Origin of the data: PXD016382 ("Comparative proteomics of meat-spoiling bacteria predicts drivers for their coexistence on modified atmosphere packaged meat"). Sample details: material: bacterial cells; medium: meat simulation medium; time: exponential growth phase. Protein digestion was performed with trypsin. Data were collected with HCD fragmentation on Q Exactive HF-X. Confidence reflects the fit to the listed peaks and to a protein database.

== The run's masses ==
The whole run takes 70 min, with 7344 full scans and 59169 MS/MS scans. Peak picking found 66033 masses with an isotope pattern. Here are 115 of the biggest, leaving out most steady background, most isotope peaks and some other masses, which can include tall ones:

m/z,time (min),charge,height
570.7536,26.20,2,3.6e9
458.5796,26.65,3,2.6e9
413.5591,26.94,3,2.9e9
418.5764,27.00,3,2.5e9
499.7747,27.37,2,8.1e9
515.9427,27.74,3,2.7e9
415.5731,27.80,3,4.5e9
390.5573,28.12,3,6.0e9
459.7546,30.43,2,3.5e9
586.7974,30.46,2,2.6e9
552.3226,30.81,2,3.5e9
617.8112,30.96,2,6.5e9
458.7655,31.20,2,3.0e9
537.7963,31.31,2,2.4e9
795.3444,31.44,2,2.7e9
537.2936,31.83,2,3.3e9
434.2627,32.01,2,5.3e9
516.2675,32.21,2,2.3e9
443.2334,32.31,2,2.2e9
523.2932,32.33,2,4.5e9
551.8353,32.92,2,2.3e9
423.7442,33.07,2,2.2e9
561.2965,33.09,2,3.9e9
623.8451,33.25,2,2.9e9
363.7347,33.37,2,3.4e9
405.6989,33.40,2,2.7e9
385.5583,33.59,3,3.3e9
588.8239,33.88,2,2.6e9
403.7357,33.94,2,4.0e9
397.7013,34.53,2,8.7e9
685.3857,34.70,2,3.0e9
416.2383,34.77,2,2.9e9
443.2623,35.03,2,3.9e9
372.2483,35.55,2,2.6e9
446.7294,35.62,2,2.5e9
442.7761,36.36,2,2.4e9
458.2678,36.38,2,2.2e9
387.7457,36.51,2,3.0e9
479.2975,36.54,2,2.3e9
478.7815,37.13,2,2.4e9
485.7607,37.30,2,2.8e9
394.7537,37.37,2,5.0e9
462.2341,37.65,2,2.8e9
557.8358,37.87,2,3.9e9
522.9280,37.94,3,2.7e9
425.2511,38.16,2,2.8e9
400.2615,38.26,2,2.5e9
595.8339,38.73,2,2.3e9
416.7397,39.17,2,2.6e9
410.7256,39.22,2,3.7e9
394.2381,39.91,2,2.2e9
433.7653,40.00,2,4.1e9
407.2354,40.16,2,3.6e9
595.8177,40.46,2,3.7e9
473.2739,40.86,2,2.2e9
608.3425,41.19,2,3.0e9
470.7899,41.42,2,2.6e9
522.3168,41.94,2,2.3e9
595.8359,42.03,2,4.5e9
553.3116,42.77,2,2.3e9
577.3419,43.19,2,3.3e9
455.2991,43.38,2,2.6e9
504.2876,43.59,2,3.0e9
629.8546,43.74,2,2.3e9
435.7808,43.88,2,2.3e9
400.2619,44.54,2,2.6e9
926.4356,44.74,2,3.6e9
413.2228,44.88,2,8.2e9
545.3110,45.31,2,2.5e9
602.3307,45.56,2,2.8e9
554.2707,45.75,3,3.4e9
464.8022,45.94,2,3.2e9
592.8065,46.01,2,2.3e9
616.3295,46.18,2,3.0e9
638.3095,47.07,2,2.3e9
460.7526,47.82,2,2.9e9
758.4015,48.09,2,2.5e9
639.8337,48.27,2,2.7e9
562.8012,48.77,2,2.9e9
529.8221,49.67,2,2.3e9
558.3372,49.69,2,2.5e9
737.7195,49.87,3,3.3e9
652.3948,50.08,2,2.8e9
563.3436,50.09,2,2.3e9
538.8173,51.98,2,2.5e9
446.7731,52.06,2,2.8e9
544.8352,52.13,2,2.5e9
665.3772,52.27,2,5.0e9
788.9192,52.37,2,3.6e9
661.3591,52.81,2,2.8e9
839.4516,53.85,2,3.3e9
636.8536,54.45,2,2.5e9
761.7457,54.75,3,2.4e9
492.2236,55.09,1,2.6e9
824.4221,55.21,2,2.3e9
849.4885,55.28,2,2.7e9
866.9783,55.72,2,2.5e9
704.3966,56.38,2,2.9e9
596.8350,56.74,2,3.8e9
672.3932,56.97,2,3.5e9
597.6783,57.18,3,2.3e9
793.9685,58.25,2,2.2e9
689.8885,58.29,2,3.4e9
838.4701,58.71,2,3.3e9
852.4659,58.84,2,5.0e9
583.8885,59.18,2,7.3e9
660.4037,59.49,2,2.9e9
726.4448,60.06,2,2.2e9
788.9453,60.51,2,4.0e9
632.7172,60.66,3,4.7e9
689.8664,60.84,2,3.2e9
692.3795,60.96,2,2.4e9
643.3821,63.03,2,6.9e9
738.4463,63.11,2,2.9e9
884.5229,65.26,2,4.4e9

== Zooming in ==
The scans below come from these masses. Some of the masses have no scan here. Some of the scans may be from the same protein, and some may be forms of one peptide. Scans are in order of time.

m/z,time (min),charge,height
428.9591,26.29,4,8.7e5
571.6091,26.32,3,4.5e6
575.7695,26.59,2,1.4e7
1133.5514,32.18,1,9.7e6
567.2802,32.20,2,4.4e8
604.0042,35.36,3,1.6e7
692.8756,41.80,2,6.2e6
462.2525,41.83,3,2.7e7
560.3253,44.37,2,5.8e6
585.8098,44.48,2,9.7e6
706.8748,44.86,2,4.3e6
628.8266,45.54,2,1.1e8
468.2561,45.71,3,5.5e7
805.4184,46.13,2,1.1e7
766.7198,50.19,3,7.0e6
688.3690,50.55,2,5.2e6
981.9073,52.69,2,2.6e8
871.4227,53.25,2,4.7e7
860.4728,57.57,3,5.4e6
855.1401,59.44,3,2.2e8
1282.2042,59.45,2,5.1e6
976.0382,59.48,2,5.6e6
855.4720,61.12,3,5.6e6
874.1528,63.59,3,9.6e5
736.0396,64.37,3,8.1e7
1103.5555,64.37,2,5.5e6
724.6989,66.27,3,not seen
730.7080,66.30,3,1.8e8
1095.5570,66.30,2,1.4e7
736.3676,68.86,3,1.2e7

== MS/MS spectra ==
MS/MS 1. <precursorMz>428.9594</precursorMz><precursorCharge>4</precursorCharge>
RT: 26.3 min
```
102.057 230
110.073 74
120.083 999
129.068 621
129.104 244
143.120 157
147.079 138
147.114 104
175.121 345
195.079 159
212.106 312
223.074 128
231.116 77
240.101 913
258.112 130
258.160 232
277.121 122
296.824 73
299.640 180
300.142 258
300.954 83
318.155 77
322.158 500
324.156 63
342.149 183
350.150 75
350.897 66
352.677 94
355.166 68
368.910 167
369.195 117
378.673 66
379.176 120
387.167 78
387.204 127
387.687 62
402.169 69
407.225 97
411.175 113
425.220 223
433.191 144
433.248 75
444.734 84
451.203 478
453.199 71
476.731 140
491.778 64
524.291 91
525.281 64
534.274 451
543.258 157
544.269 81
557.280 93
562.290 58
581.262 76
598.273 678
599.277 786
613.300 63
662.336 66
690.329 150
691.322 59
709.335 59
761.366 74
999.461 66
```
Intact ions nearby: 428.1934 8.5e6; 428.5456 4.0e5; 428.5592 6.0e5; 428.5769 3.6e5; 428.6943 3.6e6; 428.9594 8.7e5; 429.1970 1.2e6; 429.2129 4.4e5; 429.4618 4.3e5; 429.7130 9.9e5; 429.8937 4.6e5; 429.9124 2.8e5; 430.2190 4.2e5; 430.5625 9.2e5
Interpreted peaks:
m/z 175.12: y1
m/z 613.30: y5
m/z 476.73: y9(2+)
m/z 318.16: y9(3+)
m/z 543.26: b5
m/z 690.33: b6
m/z 761.37: b7
m/z 258.16: a2
m/z 662.34: a6
m/z 240.10: int(GEA-H2O)
m/z 258.11: int(GEA)
m/z 387.20: int(AFAP)
m/z 102.06: Imm-E
m/z 110.07: Imm-H
m/z 120.08: Imm-F
Assignment: REGEAFAPGANPM(+15.99)HGR
Certainty: 0.90

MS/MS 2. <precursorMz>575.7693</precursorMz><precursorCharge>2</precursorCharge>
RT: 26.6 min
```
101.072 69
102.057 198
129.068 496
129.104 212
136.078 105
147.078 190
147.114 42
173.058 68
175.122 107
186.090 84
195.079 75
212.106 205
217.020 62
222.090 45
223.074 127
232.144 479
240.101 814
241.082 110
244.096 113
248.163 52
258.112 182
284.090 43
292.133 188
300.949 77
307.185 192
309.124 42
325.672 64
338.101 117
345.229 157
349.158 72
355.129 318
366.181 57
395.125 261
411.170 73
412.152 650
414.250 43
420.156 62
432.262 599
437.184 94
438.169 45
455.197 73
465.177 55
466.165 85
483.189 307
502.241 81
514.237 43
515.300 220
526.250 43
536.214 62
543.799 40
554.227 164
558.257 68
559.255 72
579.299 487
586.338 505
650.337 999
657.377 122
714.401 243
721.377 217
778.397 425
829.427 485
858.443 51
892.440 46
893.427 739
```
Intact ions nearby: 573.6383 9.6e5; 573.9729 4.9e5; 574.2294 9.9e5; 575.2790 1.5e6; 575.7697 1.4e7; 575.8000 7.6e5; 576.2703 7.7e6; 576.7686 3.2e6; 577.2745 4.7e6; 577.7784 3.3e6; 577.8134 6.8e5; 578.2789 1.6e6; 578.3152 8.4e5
Interpreted peaks:
m/z 175.12: y1
m/z 232.14: y2
m/z 345.23: y3
m/z 432.26: y4
m/z 579.30: y5
m/z 650.34: y6
m/z 325.67: y6(2+)
m/z 721.38: y7
m/z 778.40: y8
m/z 893.43: y9
m/z 258.11: b2
m/z 414.25: y4-H2O
m/z 515.30: y5-CH4SO
m/z 586.34: y6-CH4SO
m/z 657.38: y7-CH4SO
m/z 714.40: y8-CH4SO
m/z 829.43: y9-CH4SO
m/z 502.24: y10-H2O(2+)
m/z 240.10: b2-H2O
m/z 241.08: b2-NH3
m/z 355.13: b3-H2O
m/z 412.15: b4-H2O
m/z 483.19: b5-H2O
m/z 554.23: b6-H2O
m/z 102.06: a1
m/z 129.07: int(GA)
m/z 173.06: int(N(+0.98)G)
m/z 244.10: int(QN(+0.98))
m/z 101.07: Imm-Q
Assignment: EQN(+0.98)GAAM(+15.99)SLGR
Certainty: 0.99

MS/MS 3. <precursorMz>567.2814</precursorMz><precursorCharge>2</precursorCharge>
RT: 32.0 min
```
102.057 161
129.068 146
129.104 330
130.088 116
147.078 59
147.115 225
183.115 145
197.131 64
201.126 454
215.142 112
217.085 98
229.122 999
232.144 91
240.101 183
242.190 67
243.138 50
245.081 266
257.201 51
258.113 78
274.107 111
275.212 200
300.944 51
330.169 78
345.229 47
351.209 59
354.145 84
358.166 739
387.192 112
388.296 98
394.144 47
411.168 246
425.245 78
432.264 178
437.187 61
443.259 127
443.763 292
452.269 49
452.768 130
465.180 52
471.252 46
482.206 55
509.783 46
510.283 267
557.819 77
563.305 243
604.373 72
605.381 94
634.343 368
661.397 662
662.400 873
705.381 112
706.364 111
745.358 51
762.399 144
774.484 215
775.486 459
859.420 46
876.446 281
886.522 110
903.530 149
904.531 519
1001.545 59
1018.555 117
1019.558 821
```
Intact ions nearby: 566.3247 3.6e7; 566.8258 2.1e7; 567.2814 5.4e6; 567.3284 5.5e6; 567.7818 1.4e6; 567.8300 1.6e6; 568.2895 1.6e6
Compared with scan 2, the neutral mass is about 16.98 Da lighter. The peaks in common include that scan's b2, y2, y3 and y4. Shifted by that mass: that scan's y9 to 876.45.
Interpreted peaks:
m/z 232.14: y2
m/z 345.23: y3
m/z 432.26: y4
m/z 563.31: y5
m/z 634.34: y6
m/z 705.38: y7
m/z 762.40: y8
m/z 876.45: y9
m/z 258.11: b2
m/z 859.42: y9-NH3
m/z 240.10: b2-H2O
m/z 354.15: b3-H2O
m/z 411.17: b4-H2O
m/z 482.21: b5-H2O
m/z 102.06: a1
Assignment: EQNGAAMSLGR
Certainty: 0.99

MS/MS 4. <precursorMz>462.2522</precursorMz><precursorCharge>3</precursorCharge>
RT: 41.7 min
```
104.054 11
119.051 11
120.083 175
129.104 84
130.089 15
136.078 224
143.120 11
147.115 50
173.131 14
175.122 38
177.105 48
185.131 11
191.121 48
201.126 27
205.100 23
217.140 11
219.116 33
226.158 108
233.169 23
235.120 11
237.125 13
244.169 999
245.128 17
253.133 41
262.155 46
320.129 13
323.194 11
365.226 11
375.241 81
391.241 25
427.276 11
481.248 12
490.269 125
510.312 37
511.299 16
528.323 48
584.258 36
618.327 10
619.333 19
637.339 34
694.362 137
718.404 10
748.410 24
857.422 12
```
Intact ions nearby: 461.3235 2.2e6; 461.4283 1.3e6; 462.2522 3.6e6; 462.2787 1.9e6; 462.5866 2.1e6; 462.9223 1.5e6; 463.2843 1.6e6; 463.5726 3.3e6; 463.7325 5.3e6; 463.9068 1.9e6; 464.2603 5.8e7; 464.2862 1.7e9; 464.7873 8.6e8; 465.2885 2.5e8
Interpreted peaks:
m/z 175.12: y1
m/z 262.16: y2
m/z 375.24: y3
m/z 490.27: y4
m/z 637.34: y5
m/z 694.36: y6
m/z 857.42: y7
m/z 427.28: b4
m/z 528.32: b5
m/z 748.41: b7
m/z 245.13: y2-NH3
m/z 237.13: y4-NH3(2+)
m/z 619.33: y5-H2O
m/z 510.31: b5-H2O
m/z 511.30: b5-NH3
m/z 320.13: int(GFD)
m/z 120.08: Imm-F
m/z 136.08: Imm-Y
Assignment: KLGQTYGFDISR
Certainty: 0.99

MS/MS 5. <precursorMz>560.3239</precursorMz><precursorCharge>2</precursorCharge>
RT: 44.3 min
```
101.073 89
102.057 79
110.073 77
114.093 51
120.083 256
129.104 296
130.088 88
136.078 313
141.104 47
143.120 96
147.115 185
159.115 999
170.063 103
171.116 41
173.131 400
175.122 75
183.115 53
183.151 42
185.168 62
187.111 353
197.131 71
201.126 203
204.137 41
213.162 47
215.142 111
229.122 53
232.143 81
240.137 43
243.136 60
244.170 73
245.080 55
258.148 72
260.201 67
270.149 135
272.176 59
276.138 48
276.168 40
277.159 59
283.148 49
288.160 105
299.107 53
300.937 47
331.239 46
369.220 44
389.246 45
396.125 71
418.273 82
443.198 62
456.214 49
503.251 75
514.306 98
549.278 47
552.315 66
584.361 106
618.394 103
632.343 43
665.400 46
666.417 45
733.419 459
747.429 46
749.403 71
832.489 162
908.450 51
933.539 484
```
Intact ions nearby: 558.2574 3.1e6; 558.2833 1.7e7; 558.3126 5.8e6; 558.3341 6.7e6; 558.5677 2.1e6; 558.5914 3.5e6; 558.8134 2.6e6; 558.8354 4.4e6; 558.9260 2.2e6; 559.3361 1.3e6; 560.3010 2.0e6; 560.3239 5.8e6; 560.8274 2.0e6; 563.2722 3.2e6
Interpreted peaks:
m/z 147.12: y1
m/z 260.20: y2
m/z 331.24: y3
m/z 418.27: y4
m/z 618.39: y6
m/z 733.42: y7
m/z 832.49: y8
m/z 933.54: y9
m/z 187.11: b2
m/z 288.16: b3
m/z 129.10: y1-H2O
m/z 130.09: y1-NH3
m/z 270.15: b3-H2O
m/z 369.22: b4-H2O
m/z 159.12: a2
m/z 173.13: int(VT-CO)
m/z 183.12: int(VT-H2O)
m/z 201.13: int(VT)
Assignment: SVTVDSLSAIK
Certainty: 0.99

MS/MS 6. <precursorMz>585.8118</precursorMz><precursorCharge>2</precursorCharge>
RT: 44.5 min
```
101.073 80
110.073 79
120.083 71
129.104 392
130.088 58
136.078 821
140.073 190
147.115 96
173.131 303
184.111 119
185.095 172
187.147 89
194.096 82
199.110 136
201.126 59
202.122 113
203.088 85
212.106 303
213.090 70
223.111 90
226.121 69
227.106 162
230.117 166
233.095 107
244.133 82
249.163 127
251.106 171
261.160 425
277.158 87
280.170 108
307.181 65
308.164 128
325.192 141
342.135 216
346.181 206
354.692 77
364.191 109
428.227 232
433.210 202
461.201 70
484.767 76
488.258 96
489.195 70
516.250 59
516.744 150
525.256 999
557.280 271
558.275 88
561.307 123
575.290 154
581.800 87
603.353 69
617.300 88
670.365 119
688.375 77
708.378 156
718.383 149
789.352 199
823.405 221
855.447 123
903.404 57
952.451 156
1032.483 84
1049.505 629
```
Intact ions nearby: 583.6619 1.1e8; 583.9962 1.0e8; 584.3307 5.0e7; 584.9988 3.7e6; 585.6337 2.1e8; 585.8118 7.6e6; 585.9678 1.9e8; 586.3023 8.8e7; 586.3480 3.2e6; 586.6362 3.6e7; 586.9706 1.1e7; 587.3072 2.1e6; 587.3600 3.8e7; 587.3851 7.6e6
Interpreted peaks:
m/z 603.35: y5
m/z 718.38: y6
m/z 855.45: y7
m/z 428.23: y7(2+)
m/z 484.77: y8(2+)
m/z 203.09: b2
m/z 433.21: b8-H2O(2+)
m/z 110.07: Imm-H
Assignment: MALHDTDVLR
Certainty: 0.70

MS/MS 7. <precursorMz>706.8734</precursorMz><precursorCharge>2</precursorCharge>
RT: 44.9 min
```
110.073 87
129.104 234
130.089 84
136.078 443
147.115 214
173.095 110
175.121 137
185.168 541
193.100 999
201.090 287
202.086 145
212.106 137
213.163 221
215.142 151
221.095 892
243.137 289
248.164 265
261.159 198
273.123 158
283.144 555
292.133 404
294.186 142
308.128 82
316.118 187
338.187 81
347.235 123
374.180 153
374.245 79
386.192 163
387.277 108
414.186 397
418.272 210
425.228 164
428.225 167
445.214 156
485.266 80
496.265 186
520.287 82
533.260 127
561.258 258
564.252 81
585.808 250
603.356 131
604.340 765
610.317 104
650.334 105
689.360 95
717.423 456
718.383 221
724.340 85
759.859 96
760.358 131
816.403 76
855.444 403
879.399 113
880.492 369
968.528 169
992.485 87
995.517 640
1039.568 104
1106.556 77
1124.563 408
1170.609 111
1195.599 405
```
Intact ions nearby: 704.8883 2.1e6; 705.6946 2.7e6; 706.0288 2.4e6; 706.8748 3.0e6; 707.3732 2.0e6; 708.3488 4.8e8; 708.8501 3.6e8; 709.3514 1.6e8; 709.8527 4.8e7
Interpreted peaks:
m/z 175.12: y1
m/z 387.28: y3
m/z 603.36: y5
m/z 718.38: y6
m/z 855.44: y7
m/z 428.23: y7(2+)
m/z 968.53: y8
m/z 1039.57: y9
m/z 520.29: y9(2+)
m/z 1170.61: y10
m/z 585.81: y10(2+)
m/z 650.33: y11(2+)
m/z 243.14: b2
m/z 374.18: b3
m/z 445.21: b4
m/z 215.14: a2
m/z 110.07: Imm-H
Assignment: IEMALHDTDVLR
Certainty: 0.99

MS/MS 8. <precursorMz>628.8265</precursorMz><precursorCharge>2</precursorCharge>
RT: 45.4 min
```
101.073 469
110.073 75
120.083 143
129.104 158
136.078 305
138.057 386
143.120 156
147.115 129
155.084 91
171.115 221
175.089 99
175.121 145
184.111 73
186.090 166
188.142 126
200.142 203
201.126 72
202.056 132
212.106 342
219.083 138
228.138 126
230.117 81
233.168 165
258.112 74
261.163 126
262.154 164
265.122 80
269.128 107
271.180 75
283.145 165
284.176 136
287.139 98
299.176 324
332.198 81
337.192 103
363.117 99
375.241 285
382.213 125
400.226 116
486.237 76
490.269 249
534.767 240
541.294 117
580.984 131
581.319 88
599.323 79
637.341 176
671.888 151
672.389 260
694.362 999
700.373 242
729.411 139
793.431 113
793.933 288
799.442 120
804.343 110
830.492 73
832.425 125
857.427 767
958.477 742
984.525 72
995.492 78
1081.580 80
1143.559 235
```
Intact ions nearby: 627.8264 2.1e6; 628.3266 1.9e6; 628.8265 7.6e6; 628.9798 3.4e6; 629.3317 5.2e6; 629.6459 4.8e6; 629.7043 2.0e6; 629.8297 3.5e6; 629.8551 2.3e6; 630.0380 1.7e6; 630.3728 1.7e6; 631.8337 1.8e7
Compared with scan 4, this peptide measures about 128.10 Da lighter. Recurring here: that scan's y1, y2, y3, y4, y5, y6 and y7. Moved by the same mass: scan 4's b4 to 299.18 (b3 here), b5 to 400.23 (b4 here).
Interpreted peaks:
m/z 175.12: y1
m/z 262.15: y2
m/z 375.24: y3
m/z 490.27: y4
m/z 637.34: y5
m/z 694.36: y6
m/z 857.43: y7
m/z 958.48: y8
m/z 1143.56: y10
m/z 171.12: b2
m/z 299.18: b3
m/z 400.23: b4
m/z 995.49: b9
m/z 534.77: y9-H2O(2+)
m/z 382.21: b4-H2O
m/z 143.12: a2
m/z 271.18: a3
m/z 186.09: int(GQ)
m/z 201.13: int(IS)
m/z 212.11: int(QT-H2O)
m/z 230.12: int(QT)
m/z 265.12: int(TY)
m/z 269.13: int(GQT-H2O)
m/z 287.14: int(GQT)
m/z 101.07: Imm-Q
m/z 120.08: Imm-F
m/z 136.08: Imm-Y
Assignment: LGQTYGFDISR
Certainty: 0.99

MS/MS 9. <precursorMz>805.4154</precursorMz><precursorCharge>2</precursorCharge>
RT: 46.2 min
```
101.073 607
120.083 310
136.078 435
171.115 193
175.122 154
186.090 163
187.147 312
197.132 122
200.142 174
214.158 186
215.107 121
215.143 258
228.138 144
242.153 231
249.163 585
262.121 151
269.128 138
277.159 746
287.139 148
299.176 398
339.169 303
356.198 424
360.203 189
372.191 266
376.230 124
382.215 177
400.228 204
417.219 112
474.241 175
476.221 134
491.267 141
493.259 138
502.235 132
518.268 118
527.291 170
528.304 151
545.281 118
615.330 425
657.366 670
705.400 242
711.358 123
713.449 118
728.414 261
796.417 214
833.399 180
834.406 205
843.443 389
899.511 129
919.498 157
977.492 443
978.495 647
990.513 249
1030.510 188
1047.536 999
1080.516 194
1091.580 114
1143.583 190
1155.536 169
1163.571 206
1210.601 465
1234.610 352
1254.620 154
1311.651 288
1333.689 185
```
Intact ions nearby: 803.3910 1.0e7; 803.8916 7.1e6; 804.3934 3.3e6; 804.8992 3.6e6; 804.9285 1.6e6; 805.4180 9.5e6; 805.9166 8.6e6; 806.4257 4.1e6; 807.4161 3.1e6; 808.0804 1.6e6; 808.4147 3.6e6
Compared with scan 8, the neutral mass is about 353.18 Da heavier. Recurring here: that scan's b2, b3 and b4. Moved by the same mass: that scan's y2 to 615.33 (y6 here), y3 to 728.41 (y7 here), y4 to 843.44 (y8 here), y5 to 990.51 (y9 here), y6 to 1047.54 (y10 here).
Interpreted peaks:
m/z 372.19: y4
m/z 615.33: y6
m/z 728.41: y7
m/z 843.44: y8
m/z 990.51: y9
m/z 1047.54: y10
m/z 1210.60: y11
m/z 1311.65: y12
m/z 171.12: b2
m/z 299.18: b3
m/z 400.23: b4
m/z 186.09: y2-H2O
m/z 356.20: y7-NH3(2+)
m/z 1030.51: y10-NH3
m/z 711.36: y13-H2O(2+)
m/z 382.22: b4-H2O
m/z 545.28: b5-H2O
m/z 977.49: b9-H2O
m/z 269.13: int(GQT-H2O)
m/z 287.14: int(GQT)
m/z 101.07: Imm-Q
m/z 120.08: Imm-F
m/z 136.08: Imm-Y
Assignment: LGQTYGFDISRPAAN
Certainty: 0.99

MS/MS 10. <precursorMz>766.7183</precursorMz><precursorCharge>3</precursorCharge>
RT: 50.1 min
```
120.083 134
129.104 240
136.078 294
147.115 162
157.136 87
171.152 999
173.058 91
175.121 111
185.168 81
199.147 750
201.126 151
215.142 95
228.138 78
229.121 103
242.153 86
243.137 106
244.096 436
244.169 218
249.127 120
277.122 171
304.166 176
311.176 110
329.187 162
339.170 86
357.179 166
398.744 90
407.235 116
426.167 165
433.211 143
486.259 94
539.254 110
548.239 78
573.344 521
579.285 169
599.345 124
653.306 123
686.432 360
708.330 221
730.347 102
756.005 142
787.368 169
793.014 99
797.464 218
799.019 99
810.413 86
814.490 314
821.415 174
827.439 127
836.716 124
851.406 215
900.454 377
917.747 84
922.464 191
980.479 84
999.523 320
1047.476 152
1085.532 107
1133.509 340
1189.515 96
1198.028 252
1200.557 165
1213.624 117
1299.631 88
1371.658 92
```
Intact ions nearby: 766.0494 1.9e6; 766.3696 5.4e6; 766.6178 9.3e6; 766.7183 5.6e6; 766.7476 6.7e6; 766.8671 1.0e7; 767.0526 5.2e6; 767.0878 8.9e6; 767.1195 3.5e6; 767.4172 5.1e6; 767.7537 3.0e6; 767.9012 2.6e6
Interpreted peaks:
m/z 147.12: y1
m/z 244.17: y2
m/z 407.24: y3
m/z 579.29: y5
m/z 708.33: y6
m/z 821.42: y7
m/z 922.46: y8
m/z 1085.53: y9
m/z 1200.56: y10
m/z 1299.63: y11
m/z 215.14: b2
m/z 730.35: b6
m/z 787.37: b7
m/z 900.45: b8
m/z 999.52: b9
m/z 1213.62: b11
m/z 129.10: y1-H2O
m/z 136.08: Imm-Y
Assignment: TIRDEN(+0.98)GIVVDYTIEGDYPK
Certainty: 0.95

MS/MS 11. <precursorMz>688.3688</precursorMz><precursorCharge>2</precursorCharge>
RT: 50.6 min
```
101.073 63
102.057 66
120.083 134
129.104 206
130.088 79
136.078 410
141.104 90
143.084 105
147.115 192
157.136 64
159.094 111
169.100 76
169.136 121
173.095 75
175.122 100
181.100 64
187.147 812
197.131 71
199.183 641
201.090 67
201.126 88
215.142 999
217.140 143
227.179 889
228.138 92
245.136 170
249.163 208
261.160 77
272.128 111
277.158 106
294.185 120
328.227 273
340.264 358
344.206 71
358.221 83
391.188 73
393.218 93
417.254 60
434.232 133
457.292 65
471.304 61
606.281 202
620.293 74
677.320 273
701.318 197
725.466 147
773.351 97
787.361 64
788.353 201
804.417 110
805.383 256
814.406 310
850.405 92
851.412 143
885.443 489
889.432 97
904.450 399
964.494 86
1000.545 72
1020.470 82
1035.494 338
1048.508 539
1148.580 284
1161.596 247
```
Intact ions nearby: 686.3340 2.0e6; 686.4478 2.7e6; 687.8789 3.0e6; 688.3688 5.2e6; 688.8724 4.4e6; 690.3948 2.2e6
Interpreted peaks:
m/z 147.12: y1
m/z 391.19: y3
m/z 701.32: y7
m/z 814.41: y8
m/z 885.44: y9
m/z 1048.51: y10
m/z 1161.60: y11
m/z 215.14: b2
m/z 328.23: b3
m/z 129.10: y1-H2O
m/z 130.09: y1-NH3
m/z 197.13: b2-H2O
m/z 187.15: a2
m/z 272.13: int(GVD)
m/z 102.06: Imm-E
m/z 136.08: Imm-Y
Assignment: TLLYAIN(-17.03)GGVDEK
Certainty: 0.70

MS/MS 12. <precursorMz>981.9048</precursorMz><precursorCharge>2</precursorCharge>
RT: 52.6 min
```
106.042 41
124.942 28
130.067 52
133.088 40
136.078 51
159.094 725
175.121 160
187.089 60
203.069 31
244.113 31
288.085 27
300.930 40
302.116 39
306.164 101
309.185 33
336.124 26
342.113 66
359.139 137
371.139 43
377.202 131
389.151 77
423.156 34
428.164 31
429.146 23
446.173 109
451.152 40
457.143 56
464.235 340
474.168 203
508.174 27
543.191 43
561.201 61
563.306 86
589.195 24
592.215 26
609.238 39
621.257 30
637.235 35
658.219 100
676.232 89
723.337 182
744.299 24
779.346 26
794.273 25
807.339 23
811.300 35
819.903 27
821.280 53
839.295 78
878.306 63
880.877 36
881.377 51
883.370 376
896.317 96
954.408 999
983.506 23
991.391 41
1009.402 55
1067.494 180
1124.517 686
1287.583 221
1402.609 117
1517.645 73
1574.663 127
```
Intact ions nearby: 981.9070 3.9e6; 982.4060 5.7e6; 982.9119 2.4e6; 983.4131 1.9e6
Interpreted peaks:
m/z 175.12: y1
m/z 306.16: y2
m/z 377.20: y3
m/z 464.24: y4
m/z 563.31: y5
m/z 723.34: y6
m/z 883.37: y7
m/z 954.41: y8
m/z 1067.49: y9
m/z 1124.52: y10
m/z 1287.58: y11
m/z 1402.61: y12
m/z 1517.65: y13
m/z 1574.66: y14
m/z 880.88: y15(2+)
m/z 203.07: b2
m/z 389.15: b3
m/z 446.17: b4
m/z 561.20: b5
m/z 676.23: b6
m/z 839.30: b7
m/z 896.32: b8
m/z 1009.40: b9
m/z 371.14: b3-H2O
m/z 428.16: b4-H2O
m/z 543.19: b5-H2O
m/z 658.22: b6-H2O
m/z 821.28: b7-H2O
m/z 878.31: b8-H2O
m/z 991.39: b9-H2O
m/z 811.30: a7
m/z 244.11: int(WG)
m/z 288.09: int(GDD)
m/z 302.12: int(DW)
m/z 336.12: int(DYG)
m/z 359.14: int(DWG)
m/z 451.15: int(GDDY)
m/z 474.17: int(DWGD)
m/z 136.08: Imm-Y
m/z 159.09: Imm-W
m/z 881.38: y15(2+) 13C
Assignment: SDWGDDYGIAC(+57.02)C(+57.02)VSAMR
Certainty: 0.99

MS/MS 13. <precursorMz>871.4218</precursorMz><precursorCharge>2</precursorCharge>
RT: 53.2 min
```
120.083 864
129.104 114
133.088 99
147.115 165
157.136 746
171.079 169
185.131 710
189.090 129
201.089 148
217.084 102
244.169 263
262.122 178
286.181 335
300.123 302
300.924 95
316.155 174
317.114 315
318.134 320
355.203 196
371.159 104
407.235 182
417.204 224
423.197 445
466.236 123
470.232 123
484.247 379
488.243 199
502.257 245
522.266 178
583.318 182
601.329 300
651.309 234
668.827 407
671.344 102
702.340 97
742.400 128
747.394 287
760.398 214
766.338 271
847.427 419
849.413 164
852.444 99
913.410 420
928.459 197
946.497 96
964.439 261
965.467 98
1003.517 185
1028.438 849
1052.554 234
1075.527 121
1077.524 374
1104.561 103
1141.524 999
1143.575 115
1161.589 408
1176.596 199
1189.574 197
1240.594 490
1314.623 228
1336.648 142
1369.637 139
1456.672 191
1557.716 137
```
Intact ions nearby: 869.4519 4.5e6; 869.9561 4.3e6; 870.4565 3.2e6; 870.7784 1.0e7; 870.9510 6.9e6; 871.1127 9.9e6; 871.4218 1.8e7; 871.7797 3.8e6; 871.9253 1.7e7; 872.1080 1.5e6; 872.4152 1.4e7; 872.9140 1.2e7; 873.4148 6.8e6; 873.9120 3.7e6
Interpreted peaks:
m/z 147.12: y1
m/z 423.20: y3
m/z 522.27: y4
m/z 651.31: y5
m/z 766.34: y6
m/z 913.41: y7
m/z 1028.44: y8
m/z 1141.52: y9
m/z 1240.59: y10
m/z 1369.64: y11
m/z 1456.67: y12
m/z 1557.72: y13
m/z 185.13: b2
m/z 286.18: b3
m/z 502.26: b5
m/z 601.33: b6
m/z 129.10: y1-H2O
m/z 702.34: y6-CH4SO
m/z 849.41: y7-CH4SO
m/z 964.44: y8-CH4SO
m/z 1077.52: y9-CH4SO
m/z 1176.60: y10-CH4SO
m/z 355.20: b4-H2O
m/z 484.25: b5-H2O
m/z 583.32: b6-H2O
m/z 157.14: a2
m/z 171.08: int(TS-H2O)
m/z 189.09: int(TS)
m/z 217.08: int(SE)
m/z 300.12: int(TSE-H2O)
m/z 316.16: int(SEV)
m/z 318.13: int(TSE)
m/z 417.20: int(TSEV)
m/z 120.08: Imm-F
Assignment: AITSEVLDFDEVM(+15.99)EK
Certainty: 0.90
Looks chimeric with: RNAELSAEGFNFIGTGVSGGEEGALK, charge 3, m/z 870.78; its peaks: y8 760.40, y9 847.43, b9 928.46, y10 946.50, y11 1003.52, b10 1075.53, y12 1104.56, y13 1161.59, b11 1189.57, b12 1336.65

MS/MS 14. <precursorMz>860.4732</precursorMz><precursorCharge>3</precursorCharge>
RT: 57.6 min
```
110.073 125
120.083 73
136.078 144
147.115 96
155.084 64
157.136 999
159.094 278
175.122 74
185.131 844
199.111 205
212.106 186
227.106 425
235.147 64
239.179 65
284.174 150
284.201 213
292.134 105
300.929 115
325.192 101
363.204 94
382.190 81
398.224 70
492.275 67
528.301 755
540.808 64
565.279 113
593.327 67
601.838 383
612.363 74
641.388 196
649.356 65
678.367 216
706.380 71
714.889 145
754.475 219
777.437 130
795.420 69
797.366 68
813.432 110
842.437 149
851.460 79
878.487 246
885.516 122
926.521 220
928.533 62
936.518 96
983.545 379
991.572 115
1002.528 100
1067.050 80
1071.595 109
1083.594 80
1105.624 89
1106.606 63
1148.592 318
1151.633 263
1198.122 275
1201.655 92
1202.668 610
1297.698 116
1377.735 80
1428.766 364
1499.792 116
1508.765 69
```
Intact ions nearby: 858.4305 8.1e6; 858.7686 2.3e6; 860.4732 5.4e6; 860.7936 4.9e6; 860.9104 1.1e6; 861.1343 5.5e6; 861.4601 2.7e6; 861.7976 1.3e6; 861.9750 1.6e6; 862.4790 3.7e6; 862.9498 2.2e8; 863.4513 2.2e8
Interpreted peaks:
m/z 175.12: y1
m/z 363.20: y3
m/z 565.28: y4
m/z 678.37: y5
m/z 777.44: y6
m/z 878.49: y7
m/z 991.57: y8
m/z 1105.62: y9
m/z 1202.67: y10
m/z 601.84: y10(2+)
m/z 1428.77: y12
m/z 714.89: y12(2+)
m/z 1499.79: y13
m/z 398.22: b3
m/z 612.36: b5
m/z 813.43: b7
m/z 926.52: b8
m/z 983.55: b9
m/z 492.28: b9(2+)
m/z 540.81: b10(2+)
m/z 1151.63: b11
m/z 1377.74: b13
m/z 851.46: b16(2+)
m/z 593.33: y10-NH3(2+)
m/z 706.38: y12-NH3(2+)
m/z 795.42: b7-H2O
m/z 155.08: int(GP)
m/z 199.11: int(PE-CO)
m/z 212.11: int(PN)
m/z 227.11: int(PE)
m/z 325.19: int(PNL)
m/z 110.07: Imm-H
m/z 120.08: Imm-F
m/z 159.09: Imm-W
Assignment: FLHTLSNLGPAPEPNLTVLW(+15.99)STR
Certainty: 0.90

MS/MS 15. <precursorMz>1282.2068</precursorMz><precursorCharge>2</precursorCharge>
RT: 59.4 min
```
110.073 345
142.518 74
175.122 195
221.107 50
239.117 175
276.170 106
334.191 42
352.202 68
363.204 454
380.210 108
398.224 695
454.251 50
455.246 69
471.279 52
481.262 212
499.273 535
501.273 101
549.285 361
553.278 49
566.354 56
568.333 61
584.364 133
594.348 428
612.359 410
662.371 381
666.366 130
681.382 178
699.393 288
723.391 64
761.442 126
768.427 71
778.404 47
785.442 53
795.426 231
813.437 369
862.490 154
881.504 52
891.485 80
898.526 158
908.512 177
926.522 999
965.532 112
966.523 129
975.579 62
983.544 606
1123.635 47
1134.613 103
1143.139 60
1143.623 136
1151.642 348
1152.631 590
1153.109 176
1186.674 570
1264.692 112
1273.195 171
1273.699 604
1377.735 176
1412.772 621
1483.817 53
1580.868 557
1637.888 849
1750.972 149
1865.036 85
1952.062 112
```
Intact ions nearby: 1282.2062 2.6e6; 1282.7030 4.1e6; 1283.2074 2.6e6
Compared with scan 14, the neutral mass is about 16.00 Da lighter. Shared peaks include that scan's b5, b7, b8, b9, b11, b13, y1 and y3. Shifted by that mass: that scan's y4 to 549.29, y5 to 662.37, y6 to 761.44, y7 to 862.49, y8 to 975.58.
Interpreted peaks:
m/z 175.12: y1
m/z 276.17: y2
m/z 363.20: y3
m/z 549.29: y4
m/z 662.37: y5
m/z 761.44: y6
m/z 862.49: y7
m/z 975.58: y8
m/z 1186.67: y10
m/z 1412.77: y12
m/z 1483.82: y13
m/z 1580.87: y14
m/z 1637.89: y15
m/z 1750.97: y16
m/z 1952.06: y18
m/z 398.22: b3
m/z 499.27: b4
m/z 612.36: b5
m/z 699.39: b6
m/z 813.44: b7
m/z 926.52: b8
m/z 983.54: b9
m/z 1151.64: b11
m/z 1377.74: b13
m/z 1143.62: y21-NH3(2+)
m/z 380.21: b3-H2O
m/z 481.26: b4-H2O
m/z 594.35: b5-H2O
m/z 681.38: b6-H2O
m/z 795.43: b7-H2O
m/z 908.51: b8-H2O
m/z 965.53: b9-H2O
m/z 966.52: b9-NH3
m/z 1134.61: b11-NH3
m/z 471.28: a4
m/z 584.36: a5
m/z 785.44: a7
m/z 898.53: a8
m/z 1123.64: a11
m/z 1273.20: parent-H2O(2+)
m/z 1273.70: parent-NH3(2+)
m/z 221.11: int(HT-H2O)
m/z 239.12: int(HT)
m/z 334.19: int(LHT-H2O)
m/z 352.20: int(LHT)
m/z 110.07: Imm-H
Assignment: FLHTLSNLGPAPEPNLTVLWSTR
Certainty: 0.99

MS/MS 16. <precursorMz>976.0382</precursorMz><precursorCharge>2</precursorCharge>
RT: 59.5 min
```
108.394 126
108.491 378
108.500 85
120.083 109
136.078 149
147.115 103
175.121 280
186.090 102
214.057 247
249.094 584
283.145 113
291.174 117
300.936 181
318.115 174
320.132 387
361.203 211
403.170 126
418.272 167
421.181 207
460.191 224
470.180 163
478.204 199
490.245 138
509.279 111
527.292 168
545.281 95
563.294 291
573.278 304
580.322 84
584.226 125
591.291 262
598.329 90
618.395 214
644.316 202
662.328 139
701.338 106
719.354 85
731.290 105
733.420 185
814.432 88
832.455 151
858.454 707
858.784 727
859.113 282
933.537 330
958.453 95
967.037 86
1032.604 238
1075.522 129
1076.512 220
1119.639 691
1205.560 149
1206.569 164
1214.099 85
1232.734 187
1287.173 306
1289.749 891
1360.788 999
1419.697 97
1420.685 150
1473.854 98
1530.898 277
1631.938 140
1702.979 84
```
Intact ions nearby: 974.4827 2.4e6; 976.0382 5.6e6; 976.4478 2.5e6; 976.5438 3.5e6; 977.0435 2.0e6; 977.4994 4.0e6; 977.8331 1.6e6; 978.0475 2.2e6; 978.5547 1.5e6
Against scan 5, this peptide measures about 831.43 Da heavier. Shared peaks include scan 5's y1, y4, y6, y7 and y9.
Interpreted peaks:
m/z 147.12: y1
m/z 418.27: y4
m/z 618.40: y6
m/z 733.42: y7
m/z 933.54: y9
m/z 1032.60: y10
m/z 1119.64: y11
m/z 1232.73: y12
m/z 1289.75: y13
m/z 1360.79: y14
m/z 1530.90: y16
m/z 1631.94: y17
m/z 1702.98: y18
m/z 249.09: b2
m/z 320.13: b3
m/z 421.18: b4
m/z 478.20: b5
m/z 591.29: b6
m/z 662.33: b7
m/z 719.35: b8
m/z 403.17: b4-H2O
m/z 460.19: b5-H2O
m/z 527.29: b6-CH4SO
m/z 573.28: b6-H2O
m/z 598.33: b7-CH4SO
m/z 644.32: b7-H2O
m/z 701.34: b8-H2O
m/z 814.43: b9-H2O
m/z 563.29: a6
m/z 967.04: parent-H2O(2+)
Assignment: TM(+15.99)ATGIAGLSVTVDSLSAIK
Certainty: 0.99

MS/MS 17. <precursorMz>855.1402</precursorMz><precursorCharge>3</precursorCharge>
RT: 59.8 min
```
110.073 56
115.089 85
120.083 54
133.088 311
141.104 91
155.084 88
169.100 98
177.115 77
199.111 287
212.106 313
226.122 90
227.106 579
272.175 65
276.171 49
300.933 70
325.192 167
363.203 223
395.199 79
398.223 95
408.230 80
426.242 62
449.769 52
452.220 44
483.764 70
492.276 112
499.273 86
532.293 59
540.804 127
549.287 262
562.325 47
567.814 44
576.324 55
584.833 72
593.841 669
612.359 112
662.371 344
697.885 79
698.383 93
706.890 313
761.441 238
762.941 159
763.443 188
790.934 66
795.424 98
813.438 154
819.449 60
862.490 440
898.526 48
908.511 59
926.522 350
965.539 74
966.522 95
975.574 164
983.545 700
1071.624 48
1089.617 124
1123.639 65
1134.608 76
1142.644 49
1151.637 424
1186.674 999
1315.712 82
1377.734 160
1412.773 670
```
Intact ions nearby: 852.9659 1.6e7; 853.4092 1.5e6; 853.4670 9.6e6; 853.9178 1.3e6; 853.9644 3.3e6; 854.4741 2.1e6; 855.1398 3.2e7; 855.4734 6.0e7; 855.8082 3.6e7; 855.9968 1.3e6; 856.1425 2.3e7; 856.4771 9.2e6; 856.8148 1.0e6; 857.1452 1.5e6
The same neutral mass as scan 15, at another charge and at about the same time. The peaks in common include scan 15's y3, y4, y5, y6, y7, y8, y10 and y12.
Interpreted peaks:
m/z 276.17: y2
m/z 363.20: y3
m/z 549.29: y4
m/z 662.37: y5
m/z 761.44: y6
m/z 862.49: y7
m/z 975.57: y8
m/z 1089.62: y9
m/z 1186.67: y10
m/z 593.84: y10(2+)
m/z 1315.71: y11
m/z 1412.77: y12
m/z 706.89: y12(2+)
m/z 790.93: y14(2+)
m/z 819.45: y15(2+)
m/z 398.22: b3
m/z 499.27: b4
m/z 612.36: b5
m/z 813.44: b7
m/z 926.52: b8
m/z 983.55: b9
m/z 492.28: b9(2+)
m/z 540.80: b10(2+)
m/z 1151.64: b11
m/z 576.32: b11(2+)
m/z 1377.73: b13
m/z 584.83: y10-H2O(2+)
m/z 697.89: y12-H2O(2+)
m/z 698.38: y12-NH3(2+)
m/z 795.42: b7-H2O
m/z 908.51: b8-H2O
m/z 965.54: b9-H2O
m/z 966.52: b9-NH3
m/z 483.76: b9-NH3(2+)
m/z 532.29: b10-NH3(2+)
m/z 1134.61: b11-NH3
m/z 567.81: b11-NH3(2+)
m/z 898.53: a8
m/z 1123.64: a11
m/z 141.10: int(PA-CO)
m/z 155.08: int(GP)
m/z 169.10: int(PA)
m/z 199.11: int(PE-CO)
m/z 212.11: int(PN)
m/z 226.12: int(GPA)
m/z 227.11: int(PE)
m/z 325.19: int(PNL)
m/z 395.20: int(PAPE)
m/z 426.24: int(PNLT)
m/z 110.07: Imm-H
m/z 120.08: Imm-F
Assignment: FLHTLSNLGPAPEPNLTVLWSTR
Certainty: 0.99

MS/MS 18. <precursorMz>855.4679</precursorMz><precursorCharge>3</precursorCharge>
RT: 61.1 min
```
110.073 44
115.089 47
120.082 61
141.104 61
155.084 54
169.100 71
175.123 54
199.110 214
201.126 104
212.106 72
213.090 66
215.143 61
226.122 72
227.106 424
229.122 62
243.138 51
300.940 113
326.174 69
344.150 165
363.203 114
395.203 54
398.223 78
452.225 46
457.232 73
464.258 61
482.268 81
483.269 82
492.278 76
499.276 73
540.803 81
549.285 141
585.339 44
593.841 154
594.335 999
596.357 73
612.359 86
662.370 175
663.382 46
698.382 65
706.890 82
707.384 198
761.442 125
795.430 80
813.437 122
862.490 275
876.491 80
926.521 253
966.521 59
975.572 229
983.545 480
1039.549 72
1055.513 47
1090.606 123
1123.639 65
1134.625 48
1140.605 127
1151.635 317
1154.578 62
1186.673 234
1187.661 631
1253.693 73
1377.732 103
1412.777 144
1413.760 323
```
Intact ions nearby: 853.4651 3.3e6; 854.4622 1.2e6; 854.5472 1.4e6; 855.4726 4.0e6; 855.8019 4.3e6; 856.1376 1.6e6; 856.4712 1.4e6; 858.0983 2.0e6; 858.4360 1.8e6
Compared with scan 15, this peptide measures about 0.98 Da heavier. Recurring here: that scan's b13, y1, y3, y4, y5, y6, y7 and y8. Shifted by that mass: that scan's y10 to 1187.66, y12 to 1413.76.
Interpreted peaks:
m/z 175.12: y1
m/z 363.20: y3
m/z 549.29: y4
m/z 662.37: y5
m/z 761.44: y6
m/z 862.49: y7
m/z 975.57: y8
m/z 1090.61: y9
m/z 1187.66: y10
m/z 594.34: y10(2+)
m/z 1413.76: y12
m/z 707.38: y12(2+)
m/z 876.49: y16(2+)
m/z 398.22: b3
m/z 499.28: b4
m/z 612.36: b5
m/z 813.44: b7
m/z 926.52: b8
m/z 983.55: b9
m/z 492.28: b9(2+)
m/z 540.80: b10(2+)
m/z 1151.64: b11
m/z 1377.73: b13
m/z 698.38: y12-H2O(2+)
m/z 795.43: b7-H2O
m/z 966.52: b9-NH3
m/z 483.27: b9-H2O(2+)
m/z 1134.63: b11-NH3
m/z 1123.64: a11
m/z 141.10: int(PA-CO)
m/z 155.08: int(GP)
m/z 169.10: int(PA)
m/z 199.11: int(PE-CO)
m/z 201.13: int(LS)
m/z 213.09: int(PN(+0.98))
m/z 215.14: int(TL)
m/z 226.12: int(GPA)
m/z 227.11: int(PE)
m/z 229.12: int(N(+0.98)L)
m/z 326.17: int(PN(+0.98)L)
m/z 110.07: Imm-H
m/z 120.08: Imm-F
Assignment: FLHTLSNLGPAPEPN(+0.98)LTVLWSTR
Certainty: 0.99

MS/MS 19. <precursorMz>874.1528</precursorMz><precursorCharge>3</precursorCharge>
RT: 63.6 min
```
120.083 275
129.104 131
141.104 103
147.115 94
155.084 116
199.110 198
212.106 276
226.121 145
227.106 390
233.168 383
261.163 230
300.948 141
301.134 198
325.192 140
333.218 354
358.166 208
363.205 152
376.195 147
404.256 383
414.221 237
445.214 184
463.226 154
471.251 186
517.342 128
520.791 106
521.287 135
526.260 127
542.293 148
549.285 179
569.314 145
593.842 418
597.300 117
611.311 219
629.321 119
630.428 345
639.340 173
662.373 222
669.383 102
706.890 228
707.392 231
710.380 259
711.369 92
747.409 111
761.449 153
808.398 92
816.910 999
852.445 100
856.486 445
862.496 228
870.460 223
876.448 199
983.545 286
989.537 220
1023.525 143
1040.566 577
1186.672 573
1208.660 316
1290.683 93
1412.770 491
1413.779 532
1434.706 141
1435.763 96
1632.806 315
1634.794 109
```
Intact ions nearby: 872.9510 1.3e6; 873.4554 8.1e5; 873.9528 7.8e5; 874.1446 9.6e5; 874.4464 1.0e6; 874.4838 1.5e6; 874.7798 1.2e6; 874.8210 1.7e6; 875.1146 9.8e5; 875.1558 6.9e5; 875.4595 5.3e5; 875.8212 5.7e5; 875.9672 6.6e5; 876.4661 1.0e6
Interpreted peaks:
m/z 363.21: y3
m/z 549.29: y4
m/z 662.37: y5
m/z 761.45: y6
m/z 862.50: y7
m/z 1186.67: y10
m/z 593.84: y10(2+)
m/z 1412.77: y12
m/z 706.89: y12(2+)
m/z 261.16: b2
m/z 669.38: b5
m/z 870.46: b7
m/z 983.55: b8
m/z 1040.57: b9
m/z 520.79: b9(2+)
m/z 569.31: b10(2+)
m/z 1208.66: b11
m/z 852.45: b7-H2O
m/z 233.17: a2
m/z 226.12: int(GPA)
m/z 325.19: int(PNL)
m/z 120.08: Imm-F
m/z 707.39: y12(2+) 13C
m/z 1413.78: y12 13C
Assignment: FLH(+57.02)TLSNLGPAPEPNLTVLWSTR
Certainty: 0.35

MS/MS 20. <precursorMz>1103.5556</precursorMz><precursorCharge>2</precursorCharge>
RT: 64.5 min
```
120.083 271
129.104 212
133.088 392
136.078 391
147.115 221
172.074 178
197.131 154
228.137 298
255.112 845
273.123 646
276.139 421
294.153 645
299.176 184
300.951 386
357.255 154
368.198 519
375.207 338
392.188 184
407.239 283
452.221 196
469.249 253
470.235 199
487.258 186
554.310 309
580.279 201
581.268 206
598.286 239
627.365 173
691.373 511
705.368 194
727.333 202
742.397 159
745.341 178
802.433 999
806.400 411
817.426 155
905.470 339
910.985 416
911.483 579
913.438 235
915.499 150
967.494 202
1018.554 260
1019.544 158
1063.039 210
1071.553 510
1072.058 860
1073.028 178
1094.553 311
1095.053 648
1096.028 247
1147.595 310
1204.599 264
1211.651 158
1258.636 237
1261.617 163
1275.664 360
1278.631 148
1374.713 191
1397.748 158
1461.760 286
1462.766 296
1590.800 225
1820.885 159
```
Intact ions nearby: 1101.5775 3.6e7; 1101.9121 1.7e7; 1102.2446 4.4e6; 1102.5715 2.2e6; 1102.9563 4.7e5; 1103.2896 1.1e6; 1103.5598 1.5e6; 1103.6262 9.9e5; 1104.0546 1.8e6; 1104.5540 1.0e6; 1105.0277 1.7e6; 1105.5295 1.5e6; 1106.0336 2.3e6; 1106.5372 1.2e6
Interpreted peaks:
m/z 147.12: y1
m/z 294.15: y2
m/z 407.24: y3
m/z 554.31: y4
m/z 691.37: y5
m/z 806.40: y6
m/z 905.47: y7
m/z 1018.55: y8
m/z 1147.60: y9
m/z 1275.66: y10
m/z 1374.71: y11
m/z 1461.76: y12
m/z 1590.80: y13
m/z 1820.89: y15
m/z 967.49: y16(2+)
m/z 172.07: b2
m/z 273.12: b3
m/z 487.26: b5
m/z 745.34: b7
m/z 129.10: y1-H2O
m/z 742.40: y6-CH4SO
m/z 1211.65: y10-CH4SO
m/z 1258.64: y10-NH3
m/z 255.11: b3-H2O
m/z 368.20: b4-H2O
m/z 469.25: b5-H2O
m/z 470.24: b5-NH3
m/z 598.29: b6-H2O
m/z 727.33: b7-H2O
m/z 913.44: b9-H2O
m/z 1071.55: parent-CH4SO(2+)
m/z 1094.55: parent-H2O(2+)
m/z 1095.05: parent-NH3(2+)
m/z 228.14: int(VQ)
m/z 120.08: Imm-F
m/z 1072.06: parent-CH4SO(2+) 13C
m/z 1462.77: y12 13C
Assignment: NGTLTEESVQEIVDHFIM(+15.99)K
Certainty: 0.99

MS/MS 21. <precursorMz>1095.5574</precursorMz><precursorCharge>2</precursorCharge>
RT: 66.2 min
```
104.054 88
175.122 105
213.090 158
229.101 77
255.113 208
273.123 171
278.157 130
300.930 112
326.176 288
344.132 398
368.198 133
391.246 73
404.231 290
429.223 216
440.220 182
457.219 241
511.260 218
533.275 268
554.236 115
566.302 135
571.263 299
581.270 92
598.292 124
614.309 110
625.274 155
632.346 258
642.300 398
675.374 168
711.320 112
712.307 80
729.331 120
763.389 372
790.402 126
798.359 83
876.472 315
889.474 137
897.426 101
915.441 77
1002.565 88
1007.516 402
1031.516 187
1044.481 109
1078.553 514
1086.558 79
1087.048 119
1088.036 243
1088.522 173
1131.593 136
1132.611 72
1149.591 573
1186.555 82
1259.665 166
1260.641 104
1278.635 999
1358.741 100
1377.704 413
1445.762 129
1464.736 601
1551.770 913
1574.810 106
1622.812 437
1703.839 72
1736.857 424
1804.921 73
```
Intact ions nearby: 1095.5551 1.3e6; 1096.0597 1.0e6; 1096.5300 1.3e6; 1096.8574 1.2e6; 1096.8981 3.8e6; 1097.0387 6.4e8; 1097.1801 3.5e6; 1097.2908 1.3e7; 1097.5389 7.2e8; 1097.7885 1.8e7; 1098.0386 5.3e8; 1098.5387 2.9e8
Compared with scan 20, this peptide measures about 16.00 Da lighter. Recurring here: that scan's b3. Moved by the same mass: scan 20's y2 to 278.16, y3 to 391.25, y5 to 675.37, y6 to 790.40, y7 to 889.47.
Interpreted peaks:
m/z 278.16: y2
m/z 391.25: y3
m/z 675.37: y5
m/z 790.40: y6
m/z 889.47: y7
m/z 1002.57: y8
m/z 1131.59: y9
m/z 566.30: y9(2+)
m/z 1259.67: y10
m/z 1358.74: y11
m/z 1445.76: y12
m/z 1574.81: y13
m/z 1703.84: y14
m/z 1804.92: y15
m/z 273.12: b3
m/z 255.11: b3-H2O
m/z 368.20: b4-H2O
m/z 598.29: b6-H2O
m/z 1086.56: parent-H2O(2+)
m/z 1087.05: parent-NH3(2+)
m/z 104.05: Imm-M
Assignment: NGTLTEESVQEIVDHFIMK
Certainty: 0.99

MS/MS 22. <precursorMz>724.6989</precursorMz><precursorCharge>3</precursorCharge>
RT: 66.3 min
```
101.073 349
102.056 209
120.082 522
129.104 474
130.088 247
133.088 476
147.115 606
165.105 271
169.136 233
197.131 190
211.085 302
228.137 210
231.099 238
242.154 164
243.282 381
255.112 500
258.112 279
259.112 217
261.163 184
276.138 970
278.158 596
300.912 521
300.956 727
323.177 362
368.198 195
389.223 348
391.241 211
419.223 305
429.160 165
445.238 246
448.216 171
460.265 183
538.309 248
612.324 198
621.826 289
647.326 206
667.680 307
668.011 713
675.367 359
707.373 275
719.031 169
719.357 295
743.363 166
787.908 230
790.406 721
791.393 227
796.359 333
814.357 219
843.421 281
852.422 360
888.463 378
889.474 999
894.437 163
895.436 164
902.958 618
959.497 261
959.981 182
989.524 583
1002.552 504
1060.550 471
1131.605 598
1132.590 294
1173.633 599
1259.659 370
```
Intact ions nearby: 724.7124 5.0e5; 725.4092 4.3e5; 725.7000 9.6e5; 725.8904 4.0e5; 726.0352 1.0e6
Compared with scan 21, this peptide measures about 18.03 Da lighter. Recurring here: that scan's y2, y3, y5, y6, y7, y8, y9 and y10.
Interpreted peaks:
m/z 147.12: y1
m/z 278.16: y2
m/z 391.24: y3
m/z 538.31: y4
m/z 675.37: y5
m/z 790.41: y6
m/z 889.47: y7
m/z 445.24: y7(2+)
m/z 1002.55: y8
m/z 1131.61: y9
m/z 1259.66: y10
m/z 787.91: y13(2+)
m/z 852.42: y14(2+)
m/z 902.96: y15(2+)
m/z 959.50: y16(2+)
m/z 667.68: y17(3+)
m/z 255.11: b3
m/z 368.20: b4
m/z 814.36: b8
m/z 129.10: y1-H2O
m/z 130.09: y1-NH3
m/z 621.83: y10-NH3(2+)
m/z 843.42: y14-H2O(2+)
m/z 894.44: y15-NH3(2+)
m/z 796.36: b8-H2O
m/z 895.44: b9-H2O
m/z 719.03: parent-NH3(3+)
m/z 169.14: int(T(-18.01)L-CO)
m/z 197.13: int(T(-18.01)L)
m/z 228.14: int(VQ)
m/z 231.10: int(TE)
m/z 258.11: int(QE)
m/z 261.16: int(FI)
m/z 101.07: Imm-Q
m/z 102.06: Imm-E
m/z 120.08: Imm-F
m/z 668.01: y17(3+) 13C
Assignment: NGT(-18.01)LTEESVQEIVDHFIMK
Certainty: 0.85

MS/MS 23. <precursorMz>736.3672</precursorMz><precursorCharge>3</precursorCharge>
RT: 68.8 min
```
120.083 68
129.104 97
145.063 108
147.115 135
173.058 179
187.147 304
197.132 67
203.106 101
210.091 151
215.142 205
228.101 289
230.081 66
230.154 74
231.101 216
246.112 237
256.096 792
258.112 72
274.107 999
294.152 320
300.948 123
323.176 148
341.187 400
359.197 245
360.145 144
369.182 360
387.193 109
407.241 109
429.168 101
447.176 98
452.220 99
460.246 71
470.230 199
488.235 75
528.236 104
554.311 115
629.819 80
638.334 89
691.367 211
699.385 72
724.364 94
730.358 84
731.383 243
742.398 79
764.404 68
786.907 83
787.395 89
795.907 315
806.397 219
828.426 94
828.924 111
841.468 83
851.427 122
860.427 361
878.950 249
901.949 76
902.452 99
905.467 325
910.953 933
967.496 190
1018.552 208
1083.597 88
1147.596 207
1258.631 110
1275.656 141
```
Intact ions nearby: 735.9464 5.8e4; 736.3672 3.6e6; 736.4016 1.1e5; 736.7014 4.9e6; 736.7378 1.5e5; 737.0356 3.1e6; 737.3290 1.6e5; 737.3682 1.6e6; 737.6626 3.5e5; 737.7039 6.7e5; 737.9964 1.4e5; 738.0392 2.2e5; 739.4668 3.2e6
Relative to scan 20, the neutral mass is about 0.98 Da heavier. The peaks in common include scan 20's y4, y5, y6, y7, y8, y9, y10 and y16(2+). Shifted by that mass: that scan's b2 to 173.06, b3 to 274.11.
Interpreted peaks:
m/z 147.12: y1
m/z 294.15: y2
m/z 407.24: y3
m/z 554.31: y4
m/z 691.37: y5
m/z 806.40: y6
m/z 905.47: y7
m/z 1018.55: y8
m/z 1147.60: y9
m/z 1275.66: y10
m/z 638.33: y10(2+)
m/z 731.38: y12(2+)
m/z 795.91: y13(2+)
m/z 860.43: y14(2+)
m/z 910.95: y15(2+)
m/z 967.50: y16(2+)
m/z 173.06: b2
m/z 274.11: b3
m/z 387.19: b4
m/z 129.10: y1-H2O
m/z 230.15: y2-CH4SO
m/z 742.40: y6-CH4SO
m/z 841.47: y7-CH4SO
m/z 1083.60: y9-CH4SO
m/z 1258.63: y10-NH3
m/z 629.82: y10-NH3(2+)
m/z 699.39: y12-CH4SO(2+)
m/z 786.91: y13-H2O(2+)
m/z 787.40: y13-NH3(2+)
m/z 828.43: y14-CH4SO(2+)
m/z 851.43: y14-H2O(2+)
m/z 878.95: y15-CH4SO(2+)
m/z 901.95: y15-H2O(2+)
m/z 256.10: b3-H2O
m/z 369.18: b4-H2O
m/z 470.23: b5-H2O
m/z 145.06: a2
m/z 246.11: a3
m/z 359.20: a4
m/z 730.36: parent-H2O(3+)
m/z 187.15: int(TL-CO)
m/z 197.13: int(TL-H2O)
m/z 203.11: int(TE-CO)
m/z 215.14: int(TL)
m/z 231.10: int(TE)
m/z 258.11: int(QE)
m/z 360.15: int(TEE)
m/z 447.18: int(TEES)
m/z 120.08: Imm-F
m/z 828.92: y14-CH4SO(2+) 13C
m/z 902.45: y15-H2O(2+) 13C
Assignment: N(+0.98)GTLTEESVQEIVDHFIM(+15.99)K
Certainty: 0.99

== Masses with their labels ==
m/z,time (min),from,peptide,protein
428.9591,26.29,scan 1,REGEAFAPGANPM(+15.99)HGR,pflB
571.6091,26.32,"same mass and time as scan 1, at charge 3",REGEAFAPGANPM(+15.99)HGR,pflB
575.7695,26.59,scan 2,EQN(+0.98)GAAM(+15.99)SLGR,pflB
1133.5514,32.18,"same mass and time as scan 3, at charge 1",EQNGAAMSLGR,pflB
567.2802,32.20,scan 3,EQNGAAMSLGR,pflB
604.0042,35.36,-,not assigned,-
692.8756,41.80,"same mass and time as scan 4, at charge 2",KLGQTYGFDISR,pflB
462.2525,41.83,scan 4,KLGQTYGFDISR,pflB
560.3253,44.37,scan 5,SVTVDSLSAIK,pflB
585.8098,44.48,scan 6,MALHDTDVLR (uncertain),"pflB, if the peptide is right"
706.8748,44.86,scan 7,IEMALHDTDVLR,pflB
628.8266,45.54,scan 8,LGQTYGFDISR,pflB
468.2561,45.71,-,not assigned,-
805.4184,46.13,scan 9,LGQTYGFDISRPAAN,pflB
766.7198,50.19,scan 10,TIRDEN(+0.98)GIVVDYTIEGDYPK,pflB
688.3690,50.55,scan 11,TLLYAIN(-17.03)GGVDEK (uncertain),"pflB, if the peptide is right"
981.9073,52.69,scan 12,SDWGDDYGIAC(+57.02)C(+57.02)VSAMR,pflB
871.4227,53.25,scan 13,AITSEVLDFDEVM(+15.99)EK,pflB
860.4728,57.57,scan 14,FLHTLSNLGPAPEPNLTVLW(+15.99)STR,pflB
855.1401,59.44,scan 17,FLHTLSNLGPAPEPNLTVLWSTR,pflB
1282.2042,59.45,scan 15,FLHTLSNLGPAPEPNLTVLWSTR,pflB
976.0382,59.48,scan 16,TM(+15.99)ATGIAGLSVTVDSLSAIK,pflB
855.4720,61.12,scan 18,FLHTLSNLGPAPEPN(+0.98)LTVLWSTR,pflB
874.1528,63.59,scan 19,FLH(+57.02)TLSNLGPAPEPNLTVLWSTR (only a guess),"pflB, if the peptide is right"
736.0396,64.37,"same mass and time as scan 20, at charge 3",NGTLTEESVQEIVDHFIM(+15.99)K,pflB
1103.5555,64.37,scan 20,NGTLTEESVQEIVDHFIM(+15.99)K,pflB
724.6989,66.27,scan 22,NGT(-18.01)LTEESVQEIVDHFIMK,pflB
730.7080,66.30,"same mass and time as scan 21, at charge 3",NGTLTEESVQEIVDHFIMK,pflB
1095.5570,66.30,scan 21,NGTLTEESVQEIVDHFIMK,pflB
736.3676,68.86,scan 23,N(+0.98)GTLTEESVQEIVDHFIM(+15.99)K,pflB

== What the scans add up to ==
- Scans 1, 2, 3, 4, 5, 7, 8, 9, 10, 12, 13, 14, 15, 16, 17, 18, 20, 21, 22 and 23: 13 peptides of Formate acetyltransferase (pflB, A0A2X0QM41). These scans cover residues 237-252, 270-280, 295-313, 358-380, 409-425, 465-479, 510-541, 547-566 and 625-640 of its 755 residues. Scans 6, 11 and 19 may belong here too.